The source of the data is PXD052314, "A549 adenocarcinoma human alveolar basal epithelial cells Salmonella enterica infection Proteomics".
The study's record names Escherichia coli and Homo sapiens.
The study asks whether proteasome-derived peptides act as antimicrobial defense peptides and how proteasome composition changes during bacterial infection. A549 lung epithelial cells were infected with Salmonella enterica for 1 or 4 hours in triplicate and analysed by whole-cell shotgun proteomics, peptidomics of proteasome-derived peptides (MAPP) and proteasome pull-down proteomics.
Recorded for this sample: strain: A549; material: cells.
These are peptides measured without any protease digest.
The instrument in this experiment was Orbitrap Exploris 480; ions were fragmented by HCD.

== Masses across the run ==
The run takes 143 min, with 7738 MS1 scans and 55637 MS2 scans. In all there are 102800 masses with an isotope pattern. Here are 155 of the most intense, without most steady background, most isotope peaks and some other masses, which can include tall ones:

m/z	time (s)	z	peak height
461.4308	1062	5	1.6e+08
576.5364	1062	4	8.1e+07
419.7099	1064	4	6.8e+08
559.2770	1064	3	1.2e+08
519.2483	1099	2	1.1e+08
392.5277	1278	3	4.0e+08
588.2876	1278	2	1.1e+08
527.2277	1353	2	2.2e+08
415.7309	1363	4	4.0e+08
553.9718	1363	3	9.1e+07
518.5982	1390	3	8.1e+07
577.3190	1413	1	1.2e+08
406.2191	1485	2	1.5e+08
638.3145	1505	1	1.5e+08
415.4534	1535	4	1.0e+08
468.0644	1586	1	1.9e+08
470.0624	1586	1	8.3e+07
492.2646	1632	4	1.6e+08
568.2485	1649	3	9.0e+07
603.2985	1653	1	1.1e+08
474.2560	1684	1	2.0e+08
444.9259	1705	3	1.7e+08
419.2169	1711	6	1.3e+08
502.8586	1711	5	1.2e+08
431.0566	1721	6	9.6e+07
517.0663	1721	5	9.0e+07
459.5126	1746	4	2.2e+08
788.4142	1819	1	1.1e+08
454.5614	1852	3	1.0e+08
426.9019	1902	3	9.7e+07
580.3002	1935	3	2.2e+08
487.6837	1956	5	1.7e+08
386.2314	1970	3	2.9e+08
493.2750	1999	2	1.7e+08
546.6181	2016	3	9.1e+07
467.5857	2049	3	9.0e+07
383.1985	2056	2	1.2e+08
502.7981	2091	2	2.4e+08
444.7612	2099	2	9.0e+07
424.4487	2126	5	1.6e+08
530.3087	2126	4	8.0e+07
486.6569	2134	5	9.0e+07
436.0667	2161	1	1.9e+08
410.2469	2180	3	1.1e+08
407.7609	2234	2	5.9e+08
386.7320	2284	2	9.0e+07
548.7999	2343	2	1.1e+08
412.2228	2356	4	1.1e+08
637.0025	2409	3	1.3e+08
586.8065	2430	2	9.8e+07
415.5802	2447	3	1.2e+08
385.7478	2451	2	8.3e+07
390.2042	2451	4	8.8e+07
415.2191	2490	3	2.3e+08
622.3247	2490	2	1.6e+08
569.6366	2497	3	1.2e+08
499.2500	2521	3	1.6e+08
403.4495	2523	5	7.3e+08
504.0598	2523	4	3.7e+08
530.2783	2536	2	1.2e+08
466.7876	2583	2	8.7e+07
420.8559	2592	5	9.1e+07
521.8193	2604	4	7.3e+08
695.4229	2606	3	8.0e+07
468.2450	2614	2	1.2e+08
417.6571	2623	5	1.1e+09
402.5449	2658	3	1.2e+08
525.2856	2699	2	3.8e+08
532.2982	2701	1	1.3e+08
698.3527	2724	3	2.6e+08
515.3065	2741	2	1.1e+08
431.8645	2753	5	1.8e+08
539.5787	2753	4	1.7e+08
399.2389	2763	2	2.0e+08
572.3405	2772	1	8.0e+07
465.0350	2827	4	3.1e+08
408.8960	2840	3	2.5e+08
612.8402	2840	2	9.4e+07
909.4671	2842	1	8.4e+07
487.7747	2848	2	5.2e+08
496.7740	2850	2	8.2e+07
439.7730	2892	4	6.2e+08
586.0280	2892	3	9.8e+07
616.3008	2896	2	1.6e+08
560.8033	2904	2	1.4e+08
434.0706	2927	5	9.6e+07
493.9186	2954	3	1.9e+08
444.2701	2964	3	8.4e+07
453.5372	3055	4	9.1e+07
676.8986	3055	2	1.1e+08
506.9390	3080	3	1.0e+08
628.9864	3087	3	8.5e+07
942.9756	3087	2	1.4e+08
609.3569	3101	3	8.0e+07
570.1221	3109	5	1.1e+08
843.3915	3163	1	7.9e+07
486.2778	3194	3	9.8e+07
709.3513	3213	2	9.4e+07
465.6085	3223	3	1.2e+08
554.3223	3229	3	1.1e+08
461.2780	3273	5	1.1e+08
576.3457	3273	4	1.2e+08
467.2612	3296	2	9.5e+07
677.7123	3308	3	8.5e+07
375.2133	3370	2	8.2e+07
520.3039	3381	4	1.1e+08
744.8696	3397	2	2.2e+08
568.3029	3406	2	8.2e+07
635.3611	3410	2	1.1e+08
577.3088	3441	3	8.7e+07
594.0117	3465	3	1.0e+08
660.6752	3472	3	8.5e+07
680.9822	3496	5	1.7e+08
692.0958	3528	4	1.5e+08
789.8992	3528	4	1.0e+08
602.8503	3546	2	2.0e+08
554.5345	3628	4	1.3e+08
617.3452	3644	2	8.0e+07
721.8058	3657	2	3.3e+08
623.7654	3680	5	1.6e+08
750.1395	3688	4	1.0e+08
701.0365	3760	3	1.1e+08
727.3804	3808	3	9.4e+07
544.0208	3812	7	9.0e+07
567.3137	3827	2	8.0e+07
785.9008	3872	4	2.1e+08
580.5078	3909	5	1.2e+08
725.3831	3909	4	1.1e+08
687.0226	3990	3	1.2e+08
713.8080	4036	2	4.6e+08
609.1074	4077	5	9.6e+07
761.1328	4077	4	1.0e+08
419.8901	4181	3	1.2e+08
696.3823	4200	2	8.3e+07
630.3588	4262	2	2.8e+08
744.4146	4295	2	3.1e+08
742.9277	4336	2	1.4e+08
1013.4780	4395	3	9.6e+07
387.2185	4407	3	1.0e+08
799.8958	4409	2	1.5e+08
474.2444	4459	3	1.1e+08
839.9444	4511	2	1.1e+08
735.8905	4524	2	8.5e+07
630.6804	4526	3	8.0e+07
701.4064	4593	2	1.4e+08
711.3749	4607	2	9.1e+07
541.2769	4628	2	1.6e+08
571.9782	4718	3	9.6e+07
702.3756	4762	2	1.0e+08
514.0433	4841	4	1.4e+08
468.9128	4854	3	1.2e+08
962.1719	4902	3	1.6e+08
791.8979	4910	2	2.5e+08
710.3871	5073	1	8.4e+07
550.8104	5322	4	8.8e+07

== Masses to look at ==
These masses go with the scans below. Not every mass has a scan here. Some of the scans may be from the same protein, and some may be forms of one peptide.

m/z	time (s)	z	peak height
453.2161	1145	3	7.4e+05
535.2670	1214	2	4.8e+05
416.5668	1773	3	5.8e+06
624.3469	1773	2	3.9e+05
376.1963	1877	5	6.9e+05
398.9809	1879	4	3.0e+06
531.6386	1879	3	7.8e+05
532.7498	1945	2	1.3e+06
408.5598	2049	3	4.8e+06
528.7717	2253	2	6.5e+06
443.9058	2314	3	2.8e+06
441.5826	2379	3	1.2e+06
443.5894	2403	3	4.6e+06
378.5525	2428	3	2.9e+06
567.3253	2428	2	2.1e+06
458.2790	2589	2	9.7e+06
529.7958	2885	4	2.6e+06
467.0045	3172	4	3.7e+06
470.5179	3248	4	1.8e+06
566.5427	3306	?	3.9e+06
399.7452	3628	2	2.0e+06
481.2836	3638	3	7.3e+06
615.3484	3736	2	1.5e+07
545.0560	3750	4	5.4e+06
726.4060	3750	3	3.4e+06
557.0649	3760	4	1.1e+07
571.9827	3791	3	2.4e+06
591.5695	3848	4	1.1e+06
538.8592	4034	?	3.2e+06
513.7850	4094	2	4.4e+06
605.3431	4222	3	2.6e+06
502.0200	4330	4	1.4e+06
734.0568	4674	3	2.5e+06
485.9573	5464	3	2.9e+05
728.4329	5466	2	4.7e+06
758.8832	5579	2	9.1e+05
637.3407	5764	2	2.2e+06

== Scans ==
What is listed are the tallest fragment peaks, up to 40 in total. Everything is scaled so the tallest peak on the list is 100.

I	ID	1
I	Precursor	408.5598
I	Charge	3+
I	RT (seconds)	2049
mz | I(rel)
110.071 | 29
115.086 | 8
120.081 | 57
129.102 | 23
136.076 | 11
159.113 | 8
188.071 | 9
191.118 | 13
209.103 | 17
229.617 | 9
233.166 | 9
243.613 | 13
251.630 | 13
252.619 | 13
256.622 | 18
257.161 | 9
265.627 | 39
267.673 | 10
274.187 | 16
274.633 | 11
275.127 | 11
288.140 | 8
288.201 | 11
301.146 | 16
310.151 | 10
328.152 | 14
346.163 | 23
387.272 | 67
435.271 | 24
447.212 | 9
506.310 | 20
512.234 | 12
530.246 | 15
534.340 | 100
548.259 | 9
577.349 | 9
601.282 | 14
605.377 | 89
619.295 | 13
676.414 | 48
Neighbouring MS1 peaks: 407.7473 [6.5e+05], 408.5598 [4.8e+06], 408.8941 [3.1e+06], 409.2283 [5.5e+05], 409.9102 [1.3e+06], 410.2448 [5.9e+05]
Labelled peaks:
274.187  y2+ +RV
387.272  y3+ +I
534.340  y4+ +F
267.673  y4++
605.377  y5+ +A
676.414  y6+ +A
209.103  b2+ +AH
346.163  b3+ +H
447.212  b4+ +T
548.259  b5+ +T
274.633  b5++
619.295  b6+ +A
310.151  b6++
257.161  y2-NH3+
328.152  b3-H2O+
530.246  b5-H2O+
265.627  b5-H2O++
601.282  b6-H2O+
301.146  b6-H2O++
275.127  internal-HH
110.071  imm. H
120.081  imm. F
Potential peptides:
#1 AHHTTAAFIRV	very high, 99%

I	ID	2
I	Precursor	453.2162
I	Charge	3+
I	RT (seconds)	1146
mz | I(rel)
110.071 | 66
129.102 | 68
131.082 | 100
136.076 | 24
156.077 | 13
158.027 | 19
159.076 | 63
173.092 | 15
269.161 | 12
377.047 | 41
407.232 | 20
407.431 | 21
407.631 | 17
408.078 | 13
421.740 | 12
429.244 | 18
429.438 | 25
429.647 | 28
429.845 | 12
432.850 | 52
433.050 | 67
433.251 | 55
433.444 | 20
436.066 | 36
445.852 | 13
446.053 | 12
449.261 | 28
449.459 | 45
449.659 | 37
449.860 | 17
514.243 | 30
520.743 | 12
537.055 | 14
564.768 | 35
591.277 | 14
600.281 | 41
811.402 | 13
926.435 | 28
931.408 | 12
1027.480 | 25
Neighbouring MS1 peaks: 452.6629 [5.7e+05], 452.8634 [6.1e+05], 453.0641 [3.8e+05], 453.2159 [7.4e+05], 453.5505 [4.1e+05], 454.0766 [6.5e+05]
Labelled peaks:
269.161  y2+ +HL
811.402  y6+
926.435  y7+ +D
1027.480  y8+ +T
514.243  y8++
564.768  y9++ +T
600.281  y10++ +A
159.076  b2+ +SA
591.277  y10-H2O++
131.082  a2+
110.071  imm. H
Potential peptides:
#1 SAATTDEERQHL	very high, 99%

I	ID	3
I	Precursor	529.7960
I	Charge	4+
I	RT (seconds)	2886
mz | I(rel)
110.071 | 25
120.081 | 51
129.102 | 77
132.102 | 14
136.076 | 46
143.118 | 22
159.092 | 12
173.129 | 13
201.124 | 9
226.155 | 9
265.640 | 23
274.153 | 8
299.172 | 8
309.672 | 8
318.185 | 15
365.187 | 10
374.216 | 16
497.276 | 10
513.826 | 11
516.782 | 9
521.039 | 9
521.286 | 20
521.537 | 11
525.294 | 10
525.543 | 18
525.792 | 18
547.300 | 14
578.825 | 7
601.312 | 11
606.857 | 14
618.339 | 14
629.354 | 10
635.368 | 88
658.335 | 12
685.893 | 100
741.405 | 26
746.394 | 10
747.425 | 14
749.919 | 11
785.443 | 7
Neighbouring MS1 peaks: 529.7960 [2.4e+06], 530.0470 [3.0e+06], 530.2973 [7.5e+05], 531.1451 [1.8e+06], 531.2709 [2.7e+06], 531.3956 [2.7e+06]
Labelled peaks:
132.102  y1+ +L
513.826  y8++
606.857  y10++ +AD
635.368  y11++ +G
685.893  y12++ +T
749.919  y13++ +Q
785.443  y14++ +A
547.300  b4+
274.153  b4++
618.339  b5+ +A
309.672  b5++
746.394  b6+ +Q
741.405  y13-NH3++
265.640  b4-NH3++
601.312  b5-NH3+
365.187  b6-NH3++
525.294  parent-H2O++++
525.543  parent-NH3++++
120.081  imm. F
525.792  parent-NH3++++ M+1
Potential peptides:
#1 KRFDAQTGADREVQRILL	high, 90%

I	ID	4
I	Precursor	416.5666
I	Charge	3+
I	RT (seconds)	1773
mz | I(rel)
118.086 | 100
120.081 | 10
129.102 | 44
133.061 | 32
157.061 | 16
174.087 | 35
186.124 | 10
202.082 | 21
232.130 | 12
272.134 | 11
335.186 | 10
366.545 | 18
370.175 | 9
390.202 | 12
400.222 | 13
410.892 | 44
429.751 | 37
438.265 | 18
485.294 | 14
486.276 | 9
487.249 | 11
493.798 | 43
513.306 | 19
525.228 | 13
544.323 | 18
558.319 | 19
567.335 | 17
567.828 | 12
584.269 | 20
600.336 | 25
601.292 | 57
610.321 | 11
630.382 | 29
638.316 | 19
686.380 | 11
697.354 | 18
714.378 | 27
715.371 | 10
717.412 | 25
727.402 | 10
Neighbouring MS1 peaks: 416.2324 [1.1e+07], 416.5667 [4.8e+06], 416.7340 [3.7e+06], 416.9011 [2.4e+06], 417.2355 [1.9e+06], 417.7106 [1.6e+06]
Labelled peaks:
133.061  y1+ +N
390.202  y3+ +KE
272.134  b2+ +RD
429.751  b7++
493.798  b8++ +K
558.319  b9++ +E
410.892  parent-NH3+++
120.081  imm. F
Potential peptides:
#1 RDVFRLAKEN	high, 90%
Likely also present: NSGKVDIV/2 at m/z 416.23, with y1+ 118.086, b2+ 202.082, b6+ 601.292, y6+ 630.382, b7+ 714.378, y7+ 717.412

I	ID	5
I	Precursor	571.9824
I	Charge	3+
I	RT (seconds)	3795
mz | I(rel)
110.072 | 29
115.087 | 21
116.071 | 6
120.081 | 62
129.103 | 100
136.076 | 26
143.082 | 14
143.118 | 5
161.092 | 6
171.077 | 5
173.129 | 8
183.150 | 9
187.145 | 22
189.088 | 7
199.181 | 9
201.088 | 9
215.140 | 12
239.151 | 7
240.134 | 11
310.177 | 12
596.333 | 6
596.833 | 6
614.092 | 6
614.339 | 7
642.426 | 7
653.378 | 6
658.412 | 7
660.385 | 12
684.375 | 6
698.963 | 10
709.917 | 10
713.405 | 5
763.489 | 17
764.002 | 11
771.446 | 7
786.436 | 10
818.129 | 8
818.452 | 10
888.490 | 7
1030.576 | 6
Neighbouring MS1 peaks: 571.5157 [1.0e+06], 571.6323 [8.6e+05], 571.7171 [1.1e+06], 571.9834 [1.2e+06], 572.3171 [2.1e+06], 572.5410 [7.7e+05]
Labelled peaks:
310.177  y2+ +KY
684.375  y5+ +FVQ
786.436  y13++
143.082  b2+ +AA
658.412  b6+
1030.576  b10+
115.087  a2+
120.081  imm. F
136.076  imm. Y
Potential peptides:
#1 AAFIRVVGSEFVQKY	high, 90%

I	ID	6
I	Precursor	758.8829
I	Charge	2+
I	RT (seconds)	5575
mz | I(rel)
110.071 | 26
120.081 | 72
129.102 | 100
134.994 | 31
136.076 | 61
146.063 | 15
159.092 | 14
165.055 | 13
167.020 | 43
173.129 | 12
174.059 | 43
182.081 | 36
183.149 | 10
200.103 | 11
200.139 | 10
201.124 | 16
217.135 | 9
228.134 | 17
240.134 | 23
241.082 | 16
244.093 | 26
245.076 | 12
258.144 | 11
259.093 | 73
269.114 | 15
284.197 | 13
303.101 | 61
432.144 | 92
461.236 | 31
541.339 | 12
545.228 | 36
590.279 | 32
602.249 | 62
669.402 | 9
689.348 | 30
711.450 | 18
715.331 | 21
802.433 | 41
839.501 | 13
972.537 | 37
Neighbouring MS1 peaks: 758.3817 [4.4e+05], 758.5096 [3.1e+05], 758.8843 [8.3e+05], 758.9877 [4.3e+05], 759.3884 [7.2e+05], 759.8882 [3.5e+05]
Labelled peaks:
461.236  y4+
590.279  y5+ +E
689.348  y6+ +V
802.433  y7+ +L
972.537  y9+ +GI
174.059  b1+ +[Acetyl]-M
303.101  b2+ +E
432.144  b3+ +E
545.228  b4+ +I
602.249  b5+ +G
715.331  b6+ +I
244.093  y2-H2O+
245.076  y2-NH3+
146.063  a1+
200.103  internal-AQ
200.139  internal-KA
240.134  internal-EK-H2O
241.082  internal-EE-H2O
258.144  internal-EK
259.093  internal-EE
284.197  internal-IGI
Potential peptides:
#1 [Acetyl]-MEEIGILVEKAQD	very high, 99%

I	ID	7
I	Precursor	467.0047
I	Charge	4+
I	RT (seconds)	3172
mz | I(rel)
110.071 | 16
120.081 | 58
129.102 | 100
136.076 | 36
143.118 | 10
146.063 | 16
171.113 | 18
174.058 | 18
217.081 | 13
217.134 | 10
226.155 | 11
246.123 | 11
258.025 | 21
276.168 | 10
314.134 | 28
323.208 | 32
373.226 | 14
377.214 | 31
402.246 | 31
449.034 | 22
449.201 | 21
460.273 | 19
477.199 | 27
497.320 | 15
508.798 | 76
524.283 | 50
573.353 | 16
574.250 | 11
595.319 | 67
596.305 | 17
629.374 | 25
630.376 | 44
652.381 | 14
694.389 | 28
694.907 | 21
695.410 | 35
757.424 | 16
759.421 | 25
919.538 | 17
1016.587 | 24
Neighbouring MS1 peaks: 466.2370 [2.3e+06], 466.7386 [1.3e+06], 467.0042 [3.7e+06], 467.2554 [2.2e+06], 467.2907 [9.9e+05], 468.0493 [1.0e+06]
Labelled peaks:
276.168  y2+ +TR
377.214  y3+ +T
524.283  y4+ +F
595.319  y5+ +A
694.389  y6+ +V
919.538  y8+ +PK
460.273  y8++
1016.587  y9+ +P
508.798  y9++
694.907  y12++ +PFK
314.134  b3+ +PTD
477.199  b4+ +Y
574.250  b5+ +P
171.113  a2+
449.201  a4+
217.081  internal-TD
226.155  internal-KP
323.208  internal-KPP
373.226  internal-PFK
120.081  imm. F
136.076  imm. Y
695.410  y12++ M+1
Potential peptides:
#1 PTDYPFKPPKVAFTTR	very high, 99%

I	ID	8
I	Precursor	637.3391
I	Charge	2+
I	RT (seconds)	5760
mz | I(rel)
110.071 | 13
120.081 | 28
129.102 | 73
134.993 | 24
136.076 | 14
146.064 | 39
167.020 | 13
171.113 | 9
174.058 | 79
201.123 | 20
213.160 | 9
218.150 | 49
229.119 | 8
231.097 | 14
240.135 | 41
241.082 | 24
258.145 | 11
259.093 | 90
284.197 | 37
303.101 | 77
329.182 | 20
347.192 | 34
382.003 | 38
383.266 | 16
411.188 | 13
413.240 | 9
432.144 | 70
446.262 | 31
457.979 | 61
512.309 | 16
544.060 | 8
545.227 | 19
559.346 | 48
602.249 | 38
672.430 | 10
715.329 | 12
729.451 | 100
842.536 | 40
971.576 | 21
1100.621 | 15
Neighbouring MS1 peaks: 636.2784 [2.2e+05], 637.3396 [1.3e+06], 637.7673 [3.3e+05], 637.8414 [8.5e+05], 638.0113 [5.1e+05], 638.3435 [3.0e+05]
Against scan 6, this peptide measures about 243.09 Da lighter. Recurring here: that scan's b1+, b2+, b3+, b4+, b5+ and b6+. Shifted by that mass: that scan's y4+ to 218.150 (y2+ here), y5+ to 347.192 (y3+ here), y6+ to 446.262 (y4+ here), y7+ to 559.346 (y5+ here), y9+ to 729.451 (y7+ here).
Labelled peaks:
218.150  y2+ +KA
347.192  y3+ +E
446.262  y4+ +V
559.346  y5+ +L
672.430  y6+ +I
729.451  y7+ +G
842.536  y8+ +I
971.576  y9+ +E
1100.621  y10+ +E
174.058  b1+ +[Acetyl]-M
303.101  b2+ +E
432.144  b3+ +E
545.227  b4+ +I
602.249  b5+ +G
715.329  b6+ +I
201.123  y2-NH3+
329.182  y3-H2O+
146.064  a1+
171.113  internal-IG
213.160  internal-LV
229.119  internal-VE
231.097  internal-EE-CO
240.135  internal-EK-H2O
241.082  internal-EE-H2O
258.145  internal-EK
259.093  internal-EE
284.197  internal-IGI
383.266  internal-GILV
413.240  internal-EIGI
Potential peptides:
#1 [Acetyl]-MEEIGILVEKA	very high, 99%

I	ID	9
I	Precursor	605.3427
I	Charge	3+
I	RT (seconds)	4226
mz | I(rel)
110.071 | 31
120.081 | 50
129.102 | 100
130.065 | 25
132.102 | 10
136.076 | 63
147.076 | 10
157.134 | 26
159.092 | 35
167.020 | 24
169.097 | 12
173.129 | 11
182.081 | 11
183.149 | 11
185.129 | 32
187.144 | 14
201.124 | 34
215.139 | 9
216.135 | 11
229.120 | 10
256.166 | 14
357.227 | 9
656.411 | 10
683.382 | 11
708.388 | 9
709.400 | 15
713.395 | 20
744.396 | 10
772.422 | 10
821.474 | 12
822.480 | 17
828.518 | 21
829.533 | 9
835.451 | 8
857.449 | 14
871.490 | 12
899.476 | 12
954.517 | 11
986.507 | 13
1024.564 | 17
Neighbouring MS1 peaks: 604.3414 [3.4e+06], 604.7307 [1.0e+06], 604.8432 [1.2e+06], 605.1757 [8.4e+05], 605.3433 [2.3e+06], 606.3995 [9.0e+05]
Labelled peaks:
828.518  y8+
229.120  b2+ +DI
713.395  b6+
899.476  b7+ +W
986.507  b8+ +S
215.139  y4-NH3++
201.124  a2+
357.227  internal-LRS
159.092  imm. W
Potential peptides:
#1 DILRSQWSPALTISKV	high, 90%

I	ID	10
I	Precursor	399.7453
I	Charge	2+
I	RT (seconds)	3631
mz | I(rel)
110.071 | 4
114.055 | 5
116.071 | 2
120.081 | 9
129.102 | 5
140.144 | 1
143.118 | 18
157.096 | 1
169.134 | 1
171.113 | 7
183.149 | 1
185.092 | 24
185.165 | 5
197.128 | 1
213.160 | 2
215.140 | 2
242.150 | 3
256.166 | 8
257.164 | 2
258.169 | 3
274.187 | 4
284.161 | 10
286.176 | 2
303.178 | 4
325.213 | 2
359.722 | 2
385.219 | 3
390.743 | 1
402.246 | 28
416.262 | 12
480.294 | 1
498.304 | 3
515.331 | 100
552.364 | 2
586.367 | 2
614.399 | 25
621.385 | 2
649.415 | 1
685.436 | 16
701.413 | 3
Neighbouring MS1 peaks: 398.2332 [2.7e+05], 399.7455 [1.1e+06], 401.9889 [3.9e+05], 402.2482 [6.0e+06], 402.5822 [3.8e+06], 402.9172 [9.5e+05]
Labelled peaks:
274.187  y2+ +VR
515.331  y5+ +AVA
258.169  y5++
614.399  y6+ +V
685.436  y7+ +A
114.055  b1+ +[Acetyl]-A
185.092  b2+ +A
284.161  b3+ +V
257.164  y2-NH3+
498.304  y5-NH3+
157.096  a2+
256.166  a3+
390.743  parent-H2O++
143.118  internal-AV-CO
171.113  internal-AV
242.150  internal-AVA
Potential peptides:
#1 [Acetyl]-AAVAVAVR	moderate, 80%
#2 anything else	very low, 20%

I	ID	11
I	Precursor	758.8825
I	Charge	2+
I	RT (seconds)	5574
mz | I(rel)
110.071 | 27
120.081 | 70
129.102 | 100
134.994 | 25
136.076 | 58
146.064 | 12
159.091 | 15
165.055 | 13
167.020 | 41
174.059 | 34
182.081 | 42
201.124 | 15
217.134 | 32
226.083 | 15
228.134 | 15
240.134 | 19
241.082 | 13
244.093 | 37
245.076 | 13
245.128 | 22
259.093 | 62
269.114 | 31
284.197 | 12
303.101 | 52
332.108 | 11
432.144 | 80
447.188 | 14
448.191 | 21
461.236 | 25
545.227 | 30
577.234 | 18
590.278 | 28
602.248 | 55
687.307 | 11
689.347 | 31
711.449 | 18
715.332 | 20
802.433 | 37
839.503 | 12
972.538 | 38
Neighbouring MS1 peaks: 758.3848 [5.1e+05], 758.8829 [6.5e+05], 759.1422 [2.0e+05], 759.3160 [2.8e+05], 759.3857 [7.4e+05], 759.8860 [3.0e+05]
The same precursor as scan 6 and at about the same time. Recurring here: scan 6's b4+, b5+, b6+, y4+, y5+, y6+, y7+ and y9+.
Labelled peaks:
461.236  y4+
590.278  y5+ +E
689.347  y6+ +V
802.433  y7+ +L
972.538  y9+ +GI
174.059  b1+ +[Acetyl]-M
303.101  b2+ +E
432.144  b3+ +E
545.227  b4+ +I
602.248  b5+ +G
715.332  b6+ +I
244.093  y2-H2O+
245.076  y2-NH3+
146.064  a1+
241.082  internal-EE-H2O
259.093  internal-EE
284.197  internal-IGI
Potential peptides:
#1 [Acetyl]-MEEIGILVEKAQD	very high, 99%

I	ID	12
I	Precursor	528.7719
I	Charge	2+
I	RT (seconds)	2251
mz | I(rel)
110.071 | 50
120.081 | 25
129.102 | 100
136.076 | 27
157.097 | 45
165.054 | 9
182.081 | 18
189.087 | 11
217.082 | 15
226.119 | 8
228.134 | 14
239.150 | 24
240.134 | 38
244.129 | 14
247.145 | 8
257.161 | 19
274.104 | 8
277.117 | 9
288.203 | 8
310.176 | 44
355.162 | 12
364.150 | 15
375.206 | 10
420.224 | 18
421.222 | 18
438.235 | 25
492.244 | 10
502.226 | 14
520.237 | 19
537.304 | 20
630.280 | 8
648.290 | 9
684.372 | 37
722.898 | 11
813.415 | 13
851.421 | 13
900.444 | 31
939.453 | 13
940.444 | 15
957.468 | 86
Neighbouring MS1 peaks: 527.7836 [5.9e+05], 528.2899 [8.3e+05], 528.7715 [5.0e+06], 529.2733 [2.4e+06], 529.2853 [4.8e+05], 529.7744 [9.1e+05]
Labelled peaks:
182.081  y1+ +Y
310.176  y2+ +K
438.235  y3+ +Q
537.304  y4+ +V
684.372  y5+ +F
813.415  y6+ +E
900.444  y7+ +S
957.468  y8+ +G
157.097  b2+ +VG
244.129  b3+ +S
520.237  b5+ +EF
420.224  y3-H2O+
939.453  y8-H2O+
940.444  y8-NH3+
226.119  b3-H2O+
355.162  b4-H2O+
502.226  b5-H2O+
129.102  a2+
492.244  a5+
189.087  internal-SE-CO
217.082  internal-SE
228.134  internal-VQ
247.145  internal-FV
257.161  internal-QK
274.104  internal-GSE
277.117  internal-EF
364.150  internal-SEF
375.206  internal-FVQ
120.081  imm. F
136.076  imm. Y
Potential peptides:
#1 VGSEFVQKY	very high, 99%

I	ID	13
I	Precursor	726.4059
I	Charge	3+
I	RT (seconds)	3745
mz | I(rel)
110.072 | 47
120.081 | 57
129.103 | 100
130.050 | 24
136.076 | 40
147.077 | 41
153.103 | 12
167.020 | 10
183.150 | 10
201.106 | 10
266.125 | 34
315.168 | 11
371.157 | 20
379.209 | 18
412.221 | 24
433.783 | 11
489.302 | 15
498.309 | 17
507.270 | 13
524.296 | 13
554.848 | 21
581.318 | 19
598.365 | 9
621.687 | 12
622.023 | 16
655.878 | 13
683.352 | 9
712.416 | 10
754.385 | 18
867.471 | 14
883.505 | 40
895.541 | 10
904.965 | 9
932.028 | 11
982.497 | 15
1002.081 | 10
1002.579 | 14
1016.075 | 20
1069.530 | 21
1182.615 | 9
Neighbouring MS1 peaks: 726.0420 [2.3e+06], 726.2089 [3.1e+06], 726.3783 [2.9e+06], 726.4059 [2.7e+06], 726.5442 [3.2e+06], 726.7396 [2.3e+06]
Labelled peaks:
147.077  y1+ +Q
315.168  y3+ +PA
412.221  y4+ +P
683.352  y6+ +RD
754.385  y7+ +A
867.471  y8+ +L
982.497  y9+ +D
1069.530  y10+ +S
1182.615  y11+ +L
433.783  b7++
498.309  b8++ +E
554.848  b9++ +L
598.365  b10++ +S
655.878  b11++ +D
712.416  b12++ +L
883.505  b15++ +ARD
932.028  b16++ +P
1016.075  b18++ +PA
130.050  y1-NH3+
489.302  b8-H2O++
Potential peptides:
#1 [Acetyl]-ALKRINKELSDLARDPPAQ	very high, 98%

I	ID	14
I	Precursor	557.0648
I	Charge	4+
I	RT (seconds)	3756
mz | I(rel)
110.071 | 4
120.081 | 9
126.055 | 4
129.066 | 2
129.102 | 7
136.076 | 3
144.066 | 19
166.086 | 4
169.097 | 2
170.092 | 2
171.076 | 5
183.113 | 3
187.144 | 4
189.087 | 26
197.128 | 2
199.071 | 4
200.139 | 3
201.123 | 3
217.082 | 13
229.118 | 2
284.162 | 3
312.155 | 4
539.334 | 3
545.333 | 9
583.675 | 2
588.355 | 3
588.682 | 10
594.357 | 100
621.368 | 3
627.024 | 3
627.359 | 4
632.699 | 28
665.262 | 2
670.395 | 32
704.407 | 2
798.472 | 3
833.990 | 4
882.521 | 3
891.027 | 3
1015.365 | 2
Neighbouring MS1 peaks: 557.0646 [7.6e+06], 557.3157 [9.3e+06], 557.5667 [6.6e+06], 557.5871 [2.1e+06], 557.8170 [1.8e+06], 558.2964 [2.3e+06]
Labelled peaks:
166.086  y1+ +F
891.027  y15++
594.357  y15+++
632.699  y16+++ +D
670.395  y17+++ +L
217.082  b2+ +DT
798.472  y13-NH3++
833.990  y14-NH3++
882.521  y15-NH3++
199.071  b2-H2O+
312.155  b3-H2O+
189.087  a2+
169.097  internal-PA
201.123  internal-LD-CO
229.118  internal-LD
120.081  imm. F
Potential peptides:
#1 DTLDPALLRPGRLDRKIEF	low, 60%
#2 anything else	low, 40%

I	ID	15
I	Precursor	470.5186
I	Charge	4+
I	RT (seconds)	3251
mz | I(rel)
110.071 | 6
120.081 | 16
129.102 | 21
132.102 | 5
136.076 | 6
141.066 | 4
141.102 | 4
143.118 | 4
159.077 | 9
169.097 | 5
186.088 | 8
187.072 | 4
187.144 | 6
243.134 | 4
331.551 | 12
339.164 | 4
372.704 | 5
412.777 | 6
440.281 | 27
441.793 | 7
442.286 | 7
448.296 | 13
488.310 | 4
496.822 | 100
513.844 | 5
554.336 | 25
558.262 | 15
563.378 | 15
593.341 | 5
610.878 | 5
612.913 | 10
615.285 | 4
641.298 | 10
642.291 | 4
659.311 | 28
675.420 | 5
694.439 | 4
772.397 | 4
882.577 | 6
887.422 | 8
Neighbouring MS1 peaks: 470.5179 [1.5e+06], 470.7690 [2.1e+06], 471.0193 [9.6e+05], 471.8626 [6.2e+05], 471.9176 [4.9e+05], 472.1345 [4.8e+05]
Labelled peaks:
132.102  y1+ +L
412.777  y7++
448.296  y8++ +A
496.822  y9++ +P
331.551  y9+++
554.336  y10++ +D
610.878  y11++ +L
593.341  y16+++
558.262  b5+
659.311  b6+ +T
772.397  b7+ +L
887.422  b8+ +D
694.439  y6-NH3+
488.310  y9-NH3++
641.298  b6-H2O+
642.291  b6-NH3+
141.102  internal-PA-CO
159.077  internal-AD-CO
169.097  internal-PA
187.072  internal-AD
Potential peptides:
#1 TNRADTLDPALLRPGRL	very high, 99%

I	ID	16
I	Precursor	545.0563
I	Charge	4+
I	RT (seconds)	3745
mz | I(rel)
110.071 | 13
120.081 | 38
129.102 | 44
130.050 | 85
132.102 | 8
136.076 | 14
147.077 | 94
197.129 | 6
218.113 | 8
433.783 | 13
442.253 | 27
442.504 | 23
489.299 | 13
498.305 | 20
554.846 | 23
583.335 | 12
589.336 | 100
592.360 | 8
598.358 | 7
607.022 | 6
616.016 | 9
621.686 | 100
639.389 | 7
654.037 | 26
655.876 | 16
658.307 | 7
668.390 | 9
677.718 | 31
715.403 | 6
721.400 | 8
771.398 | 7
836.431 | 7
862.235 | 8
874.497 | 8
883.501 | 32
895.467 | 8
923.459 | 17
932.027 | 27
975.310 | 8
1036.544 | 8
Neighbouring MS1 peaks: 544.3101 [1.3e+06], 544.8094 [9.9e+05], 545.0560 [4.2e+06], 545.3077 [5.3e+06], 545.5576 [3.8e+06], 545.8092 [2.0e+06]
Same neutral mass as scan 13, in a different charge state and at about the same time. The peaks in common include that scan's b7++, b8++, b9++, b10++, b11++, b15++, b16++ and y1+.
Labelled peaks:
147.077  y1+ +Q
218.113  y2+ +A
433.783  b7++
498.305  b8++ +E
554.846  b9++ +L
598.358  b10++ +S
655.876  b11++ +D
883.501  b15++
589.336  b15+++
932.027  b16++ +P
621.686  b16+++
654.037  b17+++ +P
677.718  b18+++ +A
130.050  y1-NH3+
489.299  b8-H2O++
874.497  b15-H2O++
Potential peptides:
#1 [Acetyl]-ALKRINKELSDLARDPPAQ	very high, 98%

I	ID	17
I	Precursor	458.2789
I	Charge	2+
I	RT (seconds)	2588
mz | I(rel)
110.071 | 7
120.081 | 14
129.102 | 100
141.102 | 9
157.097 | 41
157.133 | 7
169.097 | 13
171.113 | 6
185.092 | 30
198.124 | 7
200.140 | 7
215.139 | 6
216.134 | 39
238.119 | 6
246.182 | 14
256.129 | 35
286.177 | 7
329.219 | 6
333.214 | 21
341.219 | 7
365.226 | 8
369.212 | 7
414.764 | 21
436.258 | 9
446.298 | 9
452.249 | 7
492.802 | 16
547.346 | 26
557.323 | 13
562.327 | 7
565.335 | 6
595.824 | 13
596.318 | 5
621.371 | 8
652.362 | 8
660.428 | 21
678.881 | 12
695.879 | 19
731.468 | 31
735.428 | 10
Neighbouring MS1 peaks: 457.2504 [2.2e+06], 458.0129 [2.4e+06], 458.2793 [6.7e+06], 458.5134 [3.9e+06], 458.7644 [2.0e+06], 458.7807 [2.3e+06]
Labelled peaks:
246.182  y2+ +KV
333.214  y3+ +S
446.298  y4+ +I
547.346  y5+ +T
660.428  y6+ +L
731.468  y7+ +A
414.764  y8++ +P
185.092  b2+ +SP
256.129  b3+ +A
369.212  b4+ +L
215.139  y4-NH3++
238.119  b3-H2O+
452.249  b5-H2O+
565.335  b6-H2O+
652.362  b7-H2O+
157.097  a2+
341.219  a4+
141.102  internal-PA-CO
169.097  internal-PA
198.124  internal-SK-H2O
216.134  internal-SK
286.177  internal-ALT
329.219  internal-ISK
Potential peptides:
#1 SPALTISKV	very high, 99%

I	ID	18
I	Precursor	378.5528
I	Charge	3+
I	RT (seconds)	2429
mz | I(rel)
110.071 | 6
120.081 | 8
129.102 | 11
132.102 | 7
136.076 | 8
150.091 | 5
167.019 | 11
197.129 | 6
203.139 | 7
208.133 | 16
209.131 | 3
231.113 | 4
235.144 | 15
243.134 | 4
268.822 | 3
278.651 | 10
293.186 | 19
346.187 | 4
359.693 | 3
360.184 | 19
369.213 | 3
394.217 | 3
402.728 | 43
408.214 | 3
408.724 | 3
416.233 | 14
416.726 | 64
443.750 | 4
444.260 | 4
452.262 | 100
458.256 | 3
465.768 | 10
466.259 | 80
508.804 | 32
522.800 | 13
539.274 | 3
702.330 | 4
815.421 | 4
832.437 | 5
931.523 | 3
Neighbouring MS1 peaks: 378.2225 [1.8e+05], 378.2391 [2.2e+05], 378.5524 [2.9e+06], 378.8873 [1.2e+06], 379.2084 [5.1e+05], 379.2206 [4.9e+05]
Labelled peaks:
203.139  y2+ +LA
278.651  b4++
360.184  b5++ +Y
832.437  b6+ +I
416.726  b6++
931.523  b7+ +V
466.259  b7++
522.800  b8++ +L
539.274  b4-NH3+
702.330  b5-NH3+
815.421  b6-NH3+
408.214  b6-NH3++
136.076  imm. Y
Potential peptides:
#1 RENRYIVLA	very high, 99%

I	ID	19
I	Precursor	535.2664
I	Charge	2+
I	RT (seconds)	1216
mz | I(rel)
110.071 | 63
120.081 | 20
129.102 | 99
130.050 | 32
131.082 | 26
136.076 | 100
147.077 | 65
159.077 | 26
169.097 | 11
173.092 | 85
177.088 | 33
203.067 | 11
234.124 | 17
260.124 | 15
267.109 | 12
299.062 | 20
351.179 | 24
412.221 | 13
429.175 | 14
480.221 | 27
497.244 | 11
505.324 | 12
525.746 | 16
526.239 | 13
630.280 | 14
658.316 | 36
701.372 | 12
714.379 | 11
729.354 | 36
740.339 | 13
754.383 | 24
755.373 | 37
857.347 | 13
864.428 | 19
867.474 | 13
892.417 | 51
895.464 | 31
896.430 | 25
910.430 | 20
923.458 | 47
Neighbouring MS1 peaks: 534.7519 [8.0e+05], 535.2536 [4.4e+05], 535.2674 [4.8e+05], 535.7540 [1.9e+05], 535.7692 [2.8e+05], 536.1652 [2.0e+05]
Compared with scan 13, the neutral mass is about 1107.68 Da lighter. Recurring here: scan 13's y1+, y4+, y7+ and y8+.
Labelled peaks:
147.077  y1+ +Q
412.221  y4+ +PPA
754.383  y7+ +ARD
867.474  y8+ +L
203.067  b2+ +SD
658.316  b6+
755.373  b7+ +P
923.458  b9+ +PA
130.050  y1-NH3+
895.464  a9+
Potential peptides:
#1 SDLARDPPAQ	very high, 99%

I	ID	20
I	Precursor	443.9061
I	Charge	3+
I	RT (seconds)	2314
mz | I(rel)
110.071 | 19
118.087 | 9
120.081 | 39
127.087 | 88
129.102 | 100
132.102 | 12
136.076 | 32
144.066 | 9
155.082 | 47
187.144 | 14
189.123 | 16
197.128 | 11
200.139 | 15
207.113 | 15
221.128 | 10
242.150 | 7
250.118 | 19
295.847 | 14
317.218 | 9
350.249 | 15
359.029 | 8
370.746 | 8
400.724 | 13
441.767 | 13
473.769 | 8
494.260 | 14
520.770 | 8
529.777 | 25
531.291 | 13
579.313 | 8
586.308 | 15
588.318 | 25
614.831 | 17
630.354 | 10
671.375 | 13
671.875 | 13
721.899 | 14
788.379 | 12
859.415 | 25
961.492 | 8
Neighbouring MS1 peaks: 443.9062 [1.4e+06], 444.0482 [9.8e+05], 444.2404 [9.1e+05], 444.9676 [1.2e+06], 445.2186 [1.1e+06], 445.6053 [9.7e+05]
Labelled peaks:
118.087  y1+ +V
189.123  y2+ +A
317.218  y3+ +K
588.318  y12++
155.082  b2+ +GP
579.313  y12-H2O++
127.087  a2+
Potential peptides:
#1 GPPGCGKTMLAKAV	high, 90%

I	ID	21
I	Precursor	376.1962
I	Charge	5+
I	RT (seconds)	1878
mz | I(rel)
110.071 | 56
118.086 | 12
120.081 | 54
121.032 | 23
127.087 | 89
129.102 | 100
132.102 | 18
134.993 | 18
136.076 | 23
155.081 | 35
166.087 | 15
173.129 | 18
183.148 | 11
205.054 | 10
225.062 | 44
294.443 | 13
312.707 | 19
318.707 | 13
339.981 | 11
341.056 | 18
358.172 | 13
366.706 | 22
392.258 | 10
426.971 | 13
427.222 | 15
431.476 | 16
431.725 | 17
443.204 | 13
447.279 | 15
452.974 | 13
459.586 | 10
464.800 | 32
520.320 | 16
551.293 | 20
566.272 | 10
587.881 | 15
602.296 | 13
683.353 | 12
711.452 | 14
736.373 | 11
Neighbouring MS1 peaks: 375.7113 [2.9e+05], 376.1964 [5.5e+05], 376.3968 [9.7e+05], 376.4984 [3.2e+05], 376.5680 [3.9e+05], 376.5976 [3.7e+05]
Labelled peaks:
358.172  y3+ +HTT
566.272  y5+ +AH
736.373  y7+ +AV
155.081  b2+ +GP
683.353  b15-NH3++
127.087  a2+
443.204  internal-PGCGK
110.071  imm. H
Potential peptides:
#1 GPPGCGKTMLAKAVAHHTT	low, 60%
#2 anything else	low, 40%

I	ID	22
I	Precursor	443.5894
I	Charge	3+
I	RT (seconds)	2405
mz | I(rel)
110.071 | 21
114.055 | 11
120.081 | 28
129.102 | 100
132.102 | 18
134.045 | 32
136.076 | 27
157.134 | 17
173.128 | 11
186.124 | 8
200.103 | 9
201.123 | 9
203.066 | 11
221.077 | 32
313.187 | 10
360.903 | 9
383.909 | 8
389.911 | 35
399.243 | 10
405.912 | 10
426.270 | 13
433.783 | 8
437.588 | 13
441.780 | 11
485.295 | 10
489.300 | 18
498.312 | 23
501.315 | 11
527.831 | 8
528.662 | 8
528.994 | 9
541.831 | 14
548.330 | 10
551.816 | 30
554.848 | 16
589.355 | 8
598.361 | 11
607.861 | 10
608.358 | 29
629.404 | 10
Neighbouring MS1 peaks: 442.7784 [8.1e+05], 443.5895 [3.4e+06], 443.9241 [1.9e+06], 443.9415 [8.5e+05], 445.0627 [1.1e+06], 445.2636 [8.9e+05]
Against scan 13, this peptide measures about 848.45 Da lighter. Shared peaks include that scan's b7++, b9++ and b10++. Shifted by that mass: scan 13's y9+ to 134.045 (y1+ here), y10+ to 221.077 (y2+ here).
Labelled peaks:
134.045  y1+ +D
221.077  y2+ +S
551.816  y9++
608.358  y10++ +L
114.055  b1+ +[Acetyl]-A
433.783  b7++
554.848  b9++ +EL
598.361  b10++ +S
203.066  y2-H2O+
489.300  b8-H2O++
589.355  b10-H2O++
437.588  parent-H2O+++
Potential peptides:
#1 [Acetyl]-ALKRINKELSD	very high, 99%

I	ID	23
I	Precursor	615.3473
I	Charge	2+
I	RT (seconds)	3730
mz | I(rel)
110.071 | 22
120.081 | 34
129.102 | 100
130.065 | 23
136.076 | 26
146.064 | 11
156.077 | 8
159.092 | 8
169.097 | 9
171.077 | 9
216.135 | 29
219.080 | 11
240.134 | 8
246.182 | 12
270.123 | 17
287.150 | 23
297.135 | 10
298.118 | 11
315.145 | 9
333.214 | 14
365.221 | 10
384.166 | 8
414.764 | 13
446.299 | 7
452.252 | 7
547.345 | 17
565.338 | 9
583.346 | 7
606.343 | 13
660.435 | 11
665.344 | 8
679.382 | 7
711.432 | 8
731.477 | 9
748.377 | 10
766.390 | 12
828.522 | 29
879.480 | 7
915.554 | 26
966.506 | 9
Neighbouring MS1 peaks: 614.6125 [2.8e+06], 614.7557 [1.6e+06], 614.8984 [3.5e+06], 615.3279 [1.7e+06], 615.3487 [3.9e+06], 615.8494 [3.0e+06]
Compared with scan 17, this peptide measures about 314.14 Da heavier. The peaks in common include that scan's y2+, y3+, y4+, y5+, y6+ and y8++.
Labelled peaks:
246.182  y2+ +KV
333.214  y3+ +S
446.299  y4+ +I
547.345  y5+ +T
660.435  y6+ +L
828.522  y8+ +PA
414.764  y8++
915.554  y9+ +S
315.145  b2+ +QW
297.135  b2-H2O+
298.118  b2-NH3+
384.166  b3-H2O+
665.344  b6-H2O+
766.390  b7-H2O+
879.480  b8-H2O+
966.506  b9-H2O+
287.150  a2+
606.343  parent-H2O++
169.097  internal-PA
216.135  internal-SK
583.346  internal-PALTIS
159.092  imm. W
Potential peptides:
#1 QWSPALTISKV	very high, 99%

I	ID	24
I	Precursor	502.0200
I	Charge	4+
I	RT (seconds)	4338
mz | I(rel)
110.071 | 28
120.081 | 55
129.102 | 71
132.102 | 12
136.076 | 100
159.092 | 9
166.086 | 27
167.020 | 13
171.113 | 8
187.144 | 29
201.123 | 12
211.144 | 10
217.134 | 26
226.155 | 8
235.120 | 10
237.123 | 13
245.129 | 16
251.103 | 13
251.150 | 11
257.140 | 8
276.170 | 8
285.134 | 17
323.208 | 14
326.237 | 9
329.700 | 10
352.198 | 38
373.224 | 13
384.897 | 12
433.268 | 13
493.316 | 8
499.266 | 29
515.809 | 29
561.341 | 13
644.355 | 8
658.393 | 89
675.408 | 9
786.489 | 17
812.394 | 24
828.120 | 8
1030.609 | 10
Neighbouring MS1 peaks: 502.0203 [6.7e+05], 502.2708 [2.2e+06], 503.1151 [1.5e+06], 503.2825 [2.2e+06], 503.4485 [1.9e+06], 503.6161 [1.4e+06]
Labelled peaks:
166.086  y1+ +F
237.123  y2+ +A
561.341  y5+ +PKV
658.393  y6+ +P
329.700  y6++
786.489  y7+ +K
1030.609  y9+ +PF
515.809  y9++
352.198  b3+ +TIH
499.266  b4+ +F
812.394  b7+ +PTD
187.144  a2+
171.113  internal-VA
217.134  internal-FP-CO
226.155  internal-KP
245.129  internal-FP
251.150  internal-IH
257.140  internal-HF-CO
276.170  internal-FK
285.134  internal-HF
323.208  internal-KPP
373.224  internal-PFK
493.316  internal-PPKVA
110.071  imm. H
120.081  imm. F
136.076  imm. Y
Potential peptides:
#1 TIHFPTDYPFKPPKVAF	very high, 99%

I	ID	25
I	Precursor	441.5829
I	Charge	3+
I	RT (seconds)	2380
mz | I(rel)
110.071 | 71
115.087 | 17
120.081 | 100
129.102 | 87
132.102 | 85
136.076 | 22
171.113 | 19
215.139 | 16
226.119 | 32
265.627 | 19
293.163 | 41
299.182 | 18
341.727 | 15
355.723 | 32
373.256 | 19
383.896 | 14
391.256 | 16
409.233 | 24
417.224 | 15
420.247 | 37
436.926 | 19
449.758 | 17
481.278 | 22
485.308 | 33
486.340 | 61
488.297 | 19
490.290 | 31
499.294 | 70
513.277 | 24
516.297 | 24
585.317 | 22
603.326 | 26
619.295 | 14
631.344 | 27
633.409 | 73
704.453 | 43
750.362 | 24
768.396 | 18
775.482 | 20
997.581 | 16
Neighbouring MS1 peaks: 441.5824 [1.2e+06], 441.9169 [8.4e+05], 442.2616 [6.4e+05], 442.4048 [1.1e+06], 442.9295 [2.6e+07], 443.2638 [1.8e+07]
Relative to scan 1, this peptide measures about 99.07 Da heavier. Recurring here: scan 1's b6+. Moved by the same mass: that scan's y2+ to 373.256 (y3+ here), y3+ to 486.340 (y4+ here), y4+ to 633.409 (y5+ here), y5+ to 704.453 (y6+ here), y6+ to 775.482 (y7+ here).
Labelled peaks:
373.256  y3+ +RVV
486.340  y4+ +I
633.409  y5+ +F
704.453  y6+ +A
775.482  y7+ +A
619.295  b6+
603.326  b11++
265.627  b5-H2O++
488.297  internal-AFIR
110.071  imm. H
120.081  imm. F
Potential peptides:
#1 AHHTTAAFIRVV	very high, 99%

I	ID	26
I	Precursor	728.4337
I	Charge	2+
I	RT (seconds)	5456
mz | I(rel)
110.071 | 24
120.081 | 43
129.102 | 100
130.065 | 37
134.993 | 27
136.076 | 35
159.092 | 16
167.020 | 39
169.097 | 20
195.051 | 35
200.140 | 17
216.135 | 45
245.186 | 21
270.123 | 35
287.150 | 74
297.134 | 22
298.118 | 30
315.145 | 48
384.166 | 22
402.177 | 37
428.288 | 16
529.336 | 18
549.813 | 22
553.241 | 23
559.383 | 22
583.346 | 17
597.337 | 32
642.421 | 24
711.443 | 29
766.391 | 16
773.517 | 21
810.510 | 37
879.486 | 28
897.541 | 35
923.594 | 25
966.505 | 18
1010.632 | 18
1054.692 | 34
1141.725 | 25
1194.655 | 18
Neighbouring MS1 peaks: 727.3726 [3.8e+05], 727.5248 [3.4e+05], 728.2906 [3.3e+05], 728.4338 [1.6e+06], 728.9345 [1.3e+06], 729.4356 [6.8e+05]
Against scan 23, the neutral mass is about 226.17 Da heavier. Recurring here: that scan's b2+. Moved by the same mass: scan 23's y3+ to 559.383 (y5+ here), y5+ to 773.517 (y7+ here), y8+ to 1054.692 (y10+ here), y9+ to 1141.725 (y11+ here).
Labelled peaks:
245.186  y2+ +LL
559.383  y5+ +SKV
773.517  y7+ +TI
1054.692  y10+ +PAL
1141.725  y11+ +S
315.145  b2+ +QW
402.177  b3+ +S
297.134  b2-H2O+
298.118  b2-NH3+
384.166  b3-H2O+
553.241  b5-NH3+
766.391  b7-H2O+
879.486  b8-H2O+
966.505  b9-H2O+
1194.655  b11-NH3+
597.337  b11-H2O++
287.150  a2+
169.097  internal-PA
216.135  internal-SK
428.288  internal-ISKV
583.346  internal-PALTIS
159.092  imm. W
Potential peptides:
#1 QWSPALTISKVLL	high, 90%

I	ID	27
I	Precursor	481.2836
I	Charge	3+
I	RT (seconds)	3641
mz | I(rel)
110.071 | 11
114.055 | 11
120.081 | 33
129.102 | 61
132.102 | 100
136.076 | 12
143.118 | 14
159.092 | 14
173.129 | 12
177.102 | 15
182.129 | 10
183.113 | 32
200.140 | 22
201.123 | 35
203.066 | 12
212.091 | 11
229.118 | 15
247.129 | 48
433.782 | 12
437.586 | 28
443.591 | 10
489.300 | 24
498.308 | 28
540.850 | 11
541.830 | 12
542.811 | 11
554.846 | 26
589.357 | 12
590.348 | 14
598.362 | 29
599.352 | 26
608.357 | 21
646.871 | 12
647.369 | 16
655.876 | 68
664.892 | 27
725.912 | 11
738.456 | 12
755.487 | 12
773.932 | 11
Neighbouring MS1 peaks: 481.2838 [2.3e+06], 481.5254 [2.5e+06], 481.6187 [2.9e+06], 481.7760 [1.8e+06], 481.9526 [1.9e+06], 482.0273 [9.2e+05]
Relative to scan 22, this peptide measures about 113.08 Da heavier. Shared peaks include that scan's b1+, b7++, b9++ and b10++. Shifted by that mass, divided by the ion's charge: scan 22's y1+ to 247.129 (y2+ here), y9++ to 608.357 (y10++ here), y10++ to 664.892 (y11++ here).
Labelled peaks:
132.102  y1+ +L
247.129  y2+ +D
608.357  y10++
664.892  y11++ +L
114.055  b1+ +[Acetyl]-A
738.456  b6+
433.782  b7++ +K
498.308  b8++ +E
554.846  b9++ +L
598.362  b10++ +S
655.876  b11++ +D
229.118  y2-H2O+
599.352  y10-H2O++
489.300  b8-H2O++
589.357  b10-H2O++
646.871  b11-H2O++
647.369  b11-NH3++
173.129  internal-LS-CO
183.113  internal-LS-H2O
201.123  internal-LS
203.066  internal-SD
Potential peptides:
#1 [Acetyl]-ALKRINKELSDL	very high, 99%

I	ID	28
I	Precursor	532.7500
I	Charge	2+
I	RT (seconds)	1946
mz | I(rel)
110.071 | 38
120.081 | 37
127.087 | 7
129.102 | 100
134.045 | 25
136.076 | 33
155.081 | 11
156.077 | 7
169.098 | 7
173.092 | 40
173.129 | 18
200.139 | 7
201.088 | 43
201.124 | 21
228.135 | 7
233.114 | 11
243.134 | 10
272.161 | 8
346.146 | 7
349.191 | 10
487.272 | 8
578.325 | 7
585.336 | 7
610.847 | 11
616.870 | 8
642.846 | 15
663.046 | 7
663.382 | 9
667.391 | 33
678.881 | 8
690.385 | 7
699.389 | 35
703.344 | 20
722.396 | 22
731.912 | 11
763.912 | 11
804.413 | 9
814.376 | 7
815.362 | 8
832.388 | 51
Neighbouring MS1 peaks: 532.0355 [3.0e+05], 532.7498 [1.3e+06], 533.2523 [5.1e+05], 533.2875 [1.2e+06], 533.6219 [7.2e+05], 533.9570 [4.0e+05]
Labelled peaks:
134.045  y1+ +D
233.114  y2+ +V
487.272  b4+
703.344  b6+ +SE
832.388  b7+ +E
814.376  b7-H2O+
815.362  b7-NH3+
Potential peptides:
#1 KMNLSEEVD	high, 90%

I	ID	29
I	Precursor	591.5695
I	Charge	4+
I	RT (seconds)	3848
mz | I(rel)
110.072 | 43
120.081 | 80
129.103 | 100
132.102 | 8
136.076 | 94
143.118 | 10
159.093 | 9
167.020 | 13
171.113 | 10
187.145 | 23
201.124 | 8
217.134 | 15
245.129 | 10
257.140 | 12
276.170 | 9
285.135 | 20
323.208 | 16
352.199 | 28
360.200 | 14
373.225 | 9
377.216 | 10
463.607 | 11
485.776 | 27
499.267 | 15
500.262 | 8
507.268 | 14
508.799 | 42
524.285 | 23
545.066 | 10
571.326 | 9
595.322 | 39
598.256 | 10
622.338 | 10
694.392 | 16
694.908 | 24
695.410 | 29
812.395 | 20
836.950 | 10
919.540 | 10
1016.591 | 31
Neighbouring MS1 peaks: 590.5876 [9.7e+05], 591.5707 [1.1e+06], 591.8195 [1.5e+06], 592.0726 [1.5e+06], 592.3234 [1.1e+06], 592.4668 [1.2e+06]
Against scan 24, this peptide measures about 358.20 Da heavier. The peaks in common include scan 24's b3+, b4+ and b7+. Shifted by that mass, divided by the ion's charge: scan 24's y1+ to 524.285 (y4+ here), y2+ to 595.322 (y5+ here), y5+ to 919.540 (y8+ here), y6+ to 1016.591 (y9+ here), y6++ to 508.799 (y9++ here).
Labelled peaks:
276.170  y2+ +TR
377.216  y3+ +T
524.285  y4+ +F
595.322  y5+ +A
694.392  y6+ +V
919.540  y8+ +PK
1016.591  y9+ +P
508.799  y9++
694.908  y12++ +PFK
463.607  y12+++
622.338  y16+++
352.199  b3+ +TIH
499.267  b4+ +F
812.395  b7+ +PTD
187.145  a2+
143.118  internal-VA-CO
171.113  internal-VA
217.134  internal-FP-CO
245.129  internal-FP
257.140  internal-HF-CO
285.135  internal-HF
323.208  internal-KPP
373.225  internal-PFK
110.072  imm. H
120.081  imm. F
136.076  imm. Y
695.410  y12++ M+1
Potential peptides:
#1 TIHFPTDYPFKPPKVAFTTR	very high, 99%

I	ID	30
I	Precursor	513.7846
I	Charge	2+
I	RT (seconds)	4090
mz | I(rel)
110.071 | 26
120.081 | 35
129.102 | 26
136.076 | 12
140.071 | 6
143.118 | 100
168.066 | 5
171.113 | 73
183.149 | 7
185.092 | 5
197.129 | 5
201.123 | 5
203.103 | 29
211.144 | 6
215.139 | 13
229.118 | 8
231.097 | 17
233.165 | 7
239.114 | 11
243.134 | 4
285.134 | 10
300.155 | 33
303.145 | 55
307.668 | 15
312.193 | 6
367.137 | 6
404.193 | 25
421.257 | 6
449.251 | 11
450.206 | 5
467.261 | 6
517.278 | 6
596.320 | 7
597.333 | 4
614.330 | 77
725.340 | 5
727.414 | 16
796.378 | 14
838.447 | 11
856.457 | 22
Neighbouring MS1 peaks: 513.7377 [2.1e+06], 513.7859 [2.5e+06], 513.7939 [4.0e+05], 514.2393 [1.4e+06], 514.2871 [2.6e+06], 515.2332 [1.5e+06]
Labelled peaks:
303.145  y2+ +HF
404.193  y3+ +T
517.278  y4+ +L
614.330  y5+ +P
307.668  y5++
727.414  y6+ +L
856.457  y7+ +E
171.113  b2+ +AV
300.155  b3+ +E
285.134  y2-H2O+
596.320  y5-H2O+
838.447  y7-H2O+
143.118  a2+
183.149  internal-LP-CO
197.129  internal-LT-H2O
201.123  internal-VE-CO
211.144  internal-LP
215.139  internal-LT
229.118  internal-VE
239.114  internal-TH
243.134  internal-EL
312.193  internal-PLT
449.251  internal-PLTH
110.071  imm. H
120.081  imm. F
Potential peptides:
#1 AVELPLTHF	very high, 99%

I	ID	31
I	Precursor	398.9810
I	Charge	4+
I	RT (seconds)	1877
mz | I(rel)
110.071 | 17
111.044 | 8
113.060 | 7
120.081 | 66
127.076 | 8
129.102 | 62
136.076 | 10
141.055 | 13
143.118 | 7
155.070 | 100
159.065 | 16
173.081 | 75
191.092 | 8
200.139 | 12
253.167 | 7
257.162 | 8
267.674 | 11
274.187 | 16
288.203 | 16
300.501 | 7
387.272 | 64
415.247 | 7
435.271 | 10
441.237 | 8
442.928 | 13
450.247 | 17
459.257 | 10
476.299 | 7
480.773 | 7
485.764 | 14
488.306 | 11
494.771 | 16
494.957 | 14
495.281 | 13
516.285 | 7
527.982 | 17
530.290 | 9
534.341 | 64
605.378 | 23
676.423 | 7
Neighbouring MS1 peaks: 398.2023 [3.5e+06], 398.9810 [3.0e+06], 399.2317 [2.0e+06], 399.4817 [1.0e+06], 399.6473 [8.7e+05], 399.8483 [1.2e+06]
Relative to scan 1, the neutral mass is about 369.24 Da heavier. Recurring here: scan 1's y2+, y3+, y4+, y4++ and y5+. Shifted by that mass, divided by the ion's charge: that scan's b6++ to 494.771 (b10++ here).
Labelled peaks:
274.187  y2+ +RV
387.272  y3+ +I
534.341  y4+ +F
267.674  y4++
605.378  y5+ +A
200.139  b2+ +AK
494.771  b10++
530.290  b11++ +A
257.162  y2-NH3+
253.167  b3-H2O+
450.247  b9-H2O++
485.764  b10-H2O++
110.071  imm. H
120.081  imm. F
Potential peptides:
#1 AKAVAHHTTAAFIRV	high, 90%

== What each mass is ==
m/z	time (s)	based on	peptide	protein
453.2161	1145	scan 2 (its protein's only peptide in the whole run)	SAATTDEERQHL	DDB1 (rests on one peptide)
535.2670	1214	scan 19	SDLARDPPAQ	UBE2D3
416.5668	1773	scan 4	RDVFRLAKEN	PSMC4
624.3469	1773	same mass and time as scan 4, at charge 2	RDVFRLAKEN	PSMC4
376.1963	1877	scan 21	GPPGCGKTMLAKAVAHHTT (uncertain)	PSMC4, if the peptide is right
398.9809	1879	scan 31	AKAVAHHTTAAFIRV	PSMC4
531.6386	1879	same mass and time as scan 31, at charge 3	AKAVAHHTTAAFIRV	PSMC4
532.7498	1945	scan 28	KMNLSEEVD	PSMC4
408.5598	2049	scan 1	AHHTTAAFIRV	PSMC4
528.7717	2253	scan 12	VGSEFVQKY	PSMC4
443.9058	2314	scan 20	GPPGCGKTMLAKAV	PSMC4
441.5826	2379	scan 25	AHHTTAAFIRVV	PSMC4
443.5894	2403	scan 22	[Acetyl]-ALKRINKELSD	UBE2D3
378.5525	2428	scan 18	RENRYIVLA	PSMC4
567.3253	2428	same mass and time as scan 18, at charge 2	RENRYIVLA	PSMC4
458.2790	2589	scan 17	SPALTISKV	UBE2D3 (or a close relative)
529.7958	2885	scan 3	KRFDAQTGADREVQRILL	PSMC4
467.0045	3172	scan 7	PTDYPFKPPKVAFTTR	UBE2D3 (or a close relative)
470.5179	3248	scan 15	TNRADTLDPALLRPGRL	PSMC4
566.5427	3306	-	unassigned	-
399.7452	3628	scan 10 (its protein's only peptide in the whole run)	[Acetyl]-AAVAVAVR (uncertain)	EIF2B4, if the peptide is right (rests on one peptide)
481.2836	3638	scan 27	[Acetyl]-ALKRINKELSDL	UBE2D3
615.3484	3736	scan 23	QWSPALTISKV	UBE2D3 (or a close relative)
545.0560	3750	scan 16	[Acetyl]-ALKRINKELSDLARDPPAQ	UBE2D3
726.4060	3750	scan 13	[Acetyl]-ALKRINKELSDLARDPPAQ	UBE2D3
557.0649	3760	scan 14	DTLDPALLRPGRLDRKIEF (uncertain)	PSMC4, if the peptide is right
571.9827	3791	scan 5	AAFIRVVGSEFVQKY	PSMC4
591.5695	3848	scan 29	TIHFPTDYPFKPPKVAFTTR	UBE2D3 (or a close relative)
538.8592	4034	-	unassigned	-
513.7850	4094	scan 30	AVELPLTHF	PSMC4
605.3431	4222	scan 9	DILRSQWSPALTISKV	UBE2D3 (or a close relative)
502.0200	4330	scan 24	TIHFPTDYPFKPPKVAF	UBE2D3 (or a close relative)
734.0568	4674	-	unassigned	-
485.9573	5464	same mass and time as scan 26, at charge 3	QWSPALTISKVLL	UBE2D3 (or a close relative)
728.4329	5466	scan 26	QWSPALTISKVLL	UBE2D3 (or a close relative)
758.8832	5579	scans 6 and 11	[Acetyl]-MEEIGILVEKAQD	PSMC4
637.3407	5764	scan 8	[Acetyl]-MEEIGILVEKA	PSMC4

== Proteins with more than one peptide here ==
- Scans 1, 3, 4, 5, 6, 8, 11, 12, 15, 18, 20, 25, 28, 30 and 31: 14 peptides of 26S proteasome regulatory subunit 6B (PSMC4, P43686). These scans cover residues 1-13, 180-188, 206-239, 248-257, 273-290, 311-327, 351-359 and 388-396 of its 418 residues. Scans 14 and 21 may belong here too.
- Scans 7, 9, 13, 16, 17, 19, 22, 23, 24, 26, 27 and 29: 11 peptides of Ubiquitin-conjugating enzyme E2 D3 (UBE2D3, P61077). These scans cover residues 2-20, 53-72 and 87-104 of its 147 residues. 7 of the peptides could also come from a close relative.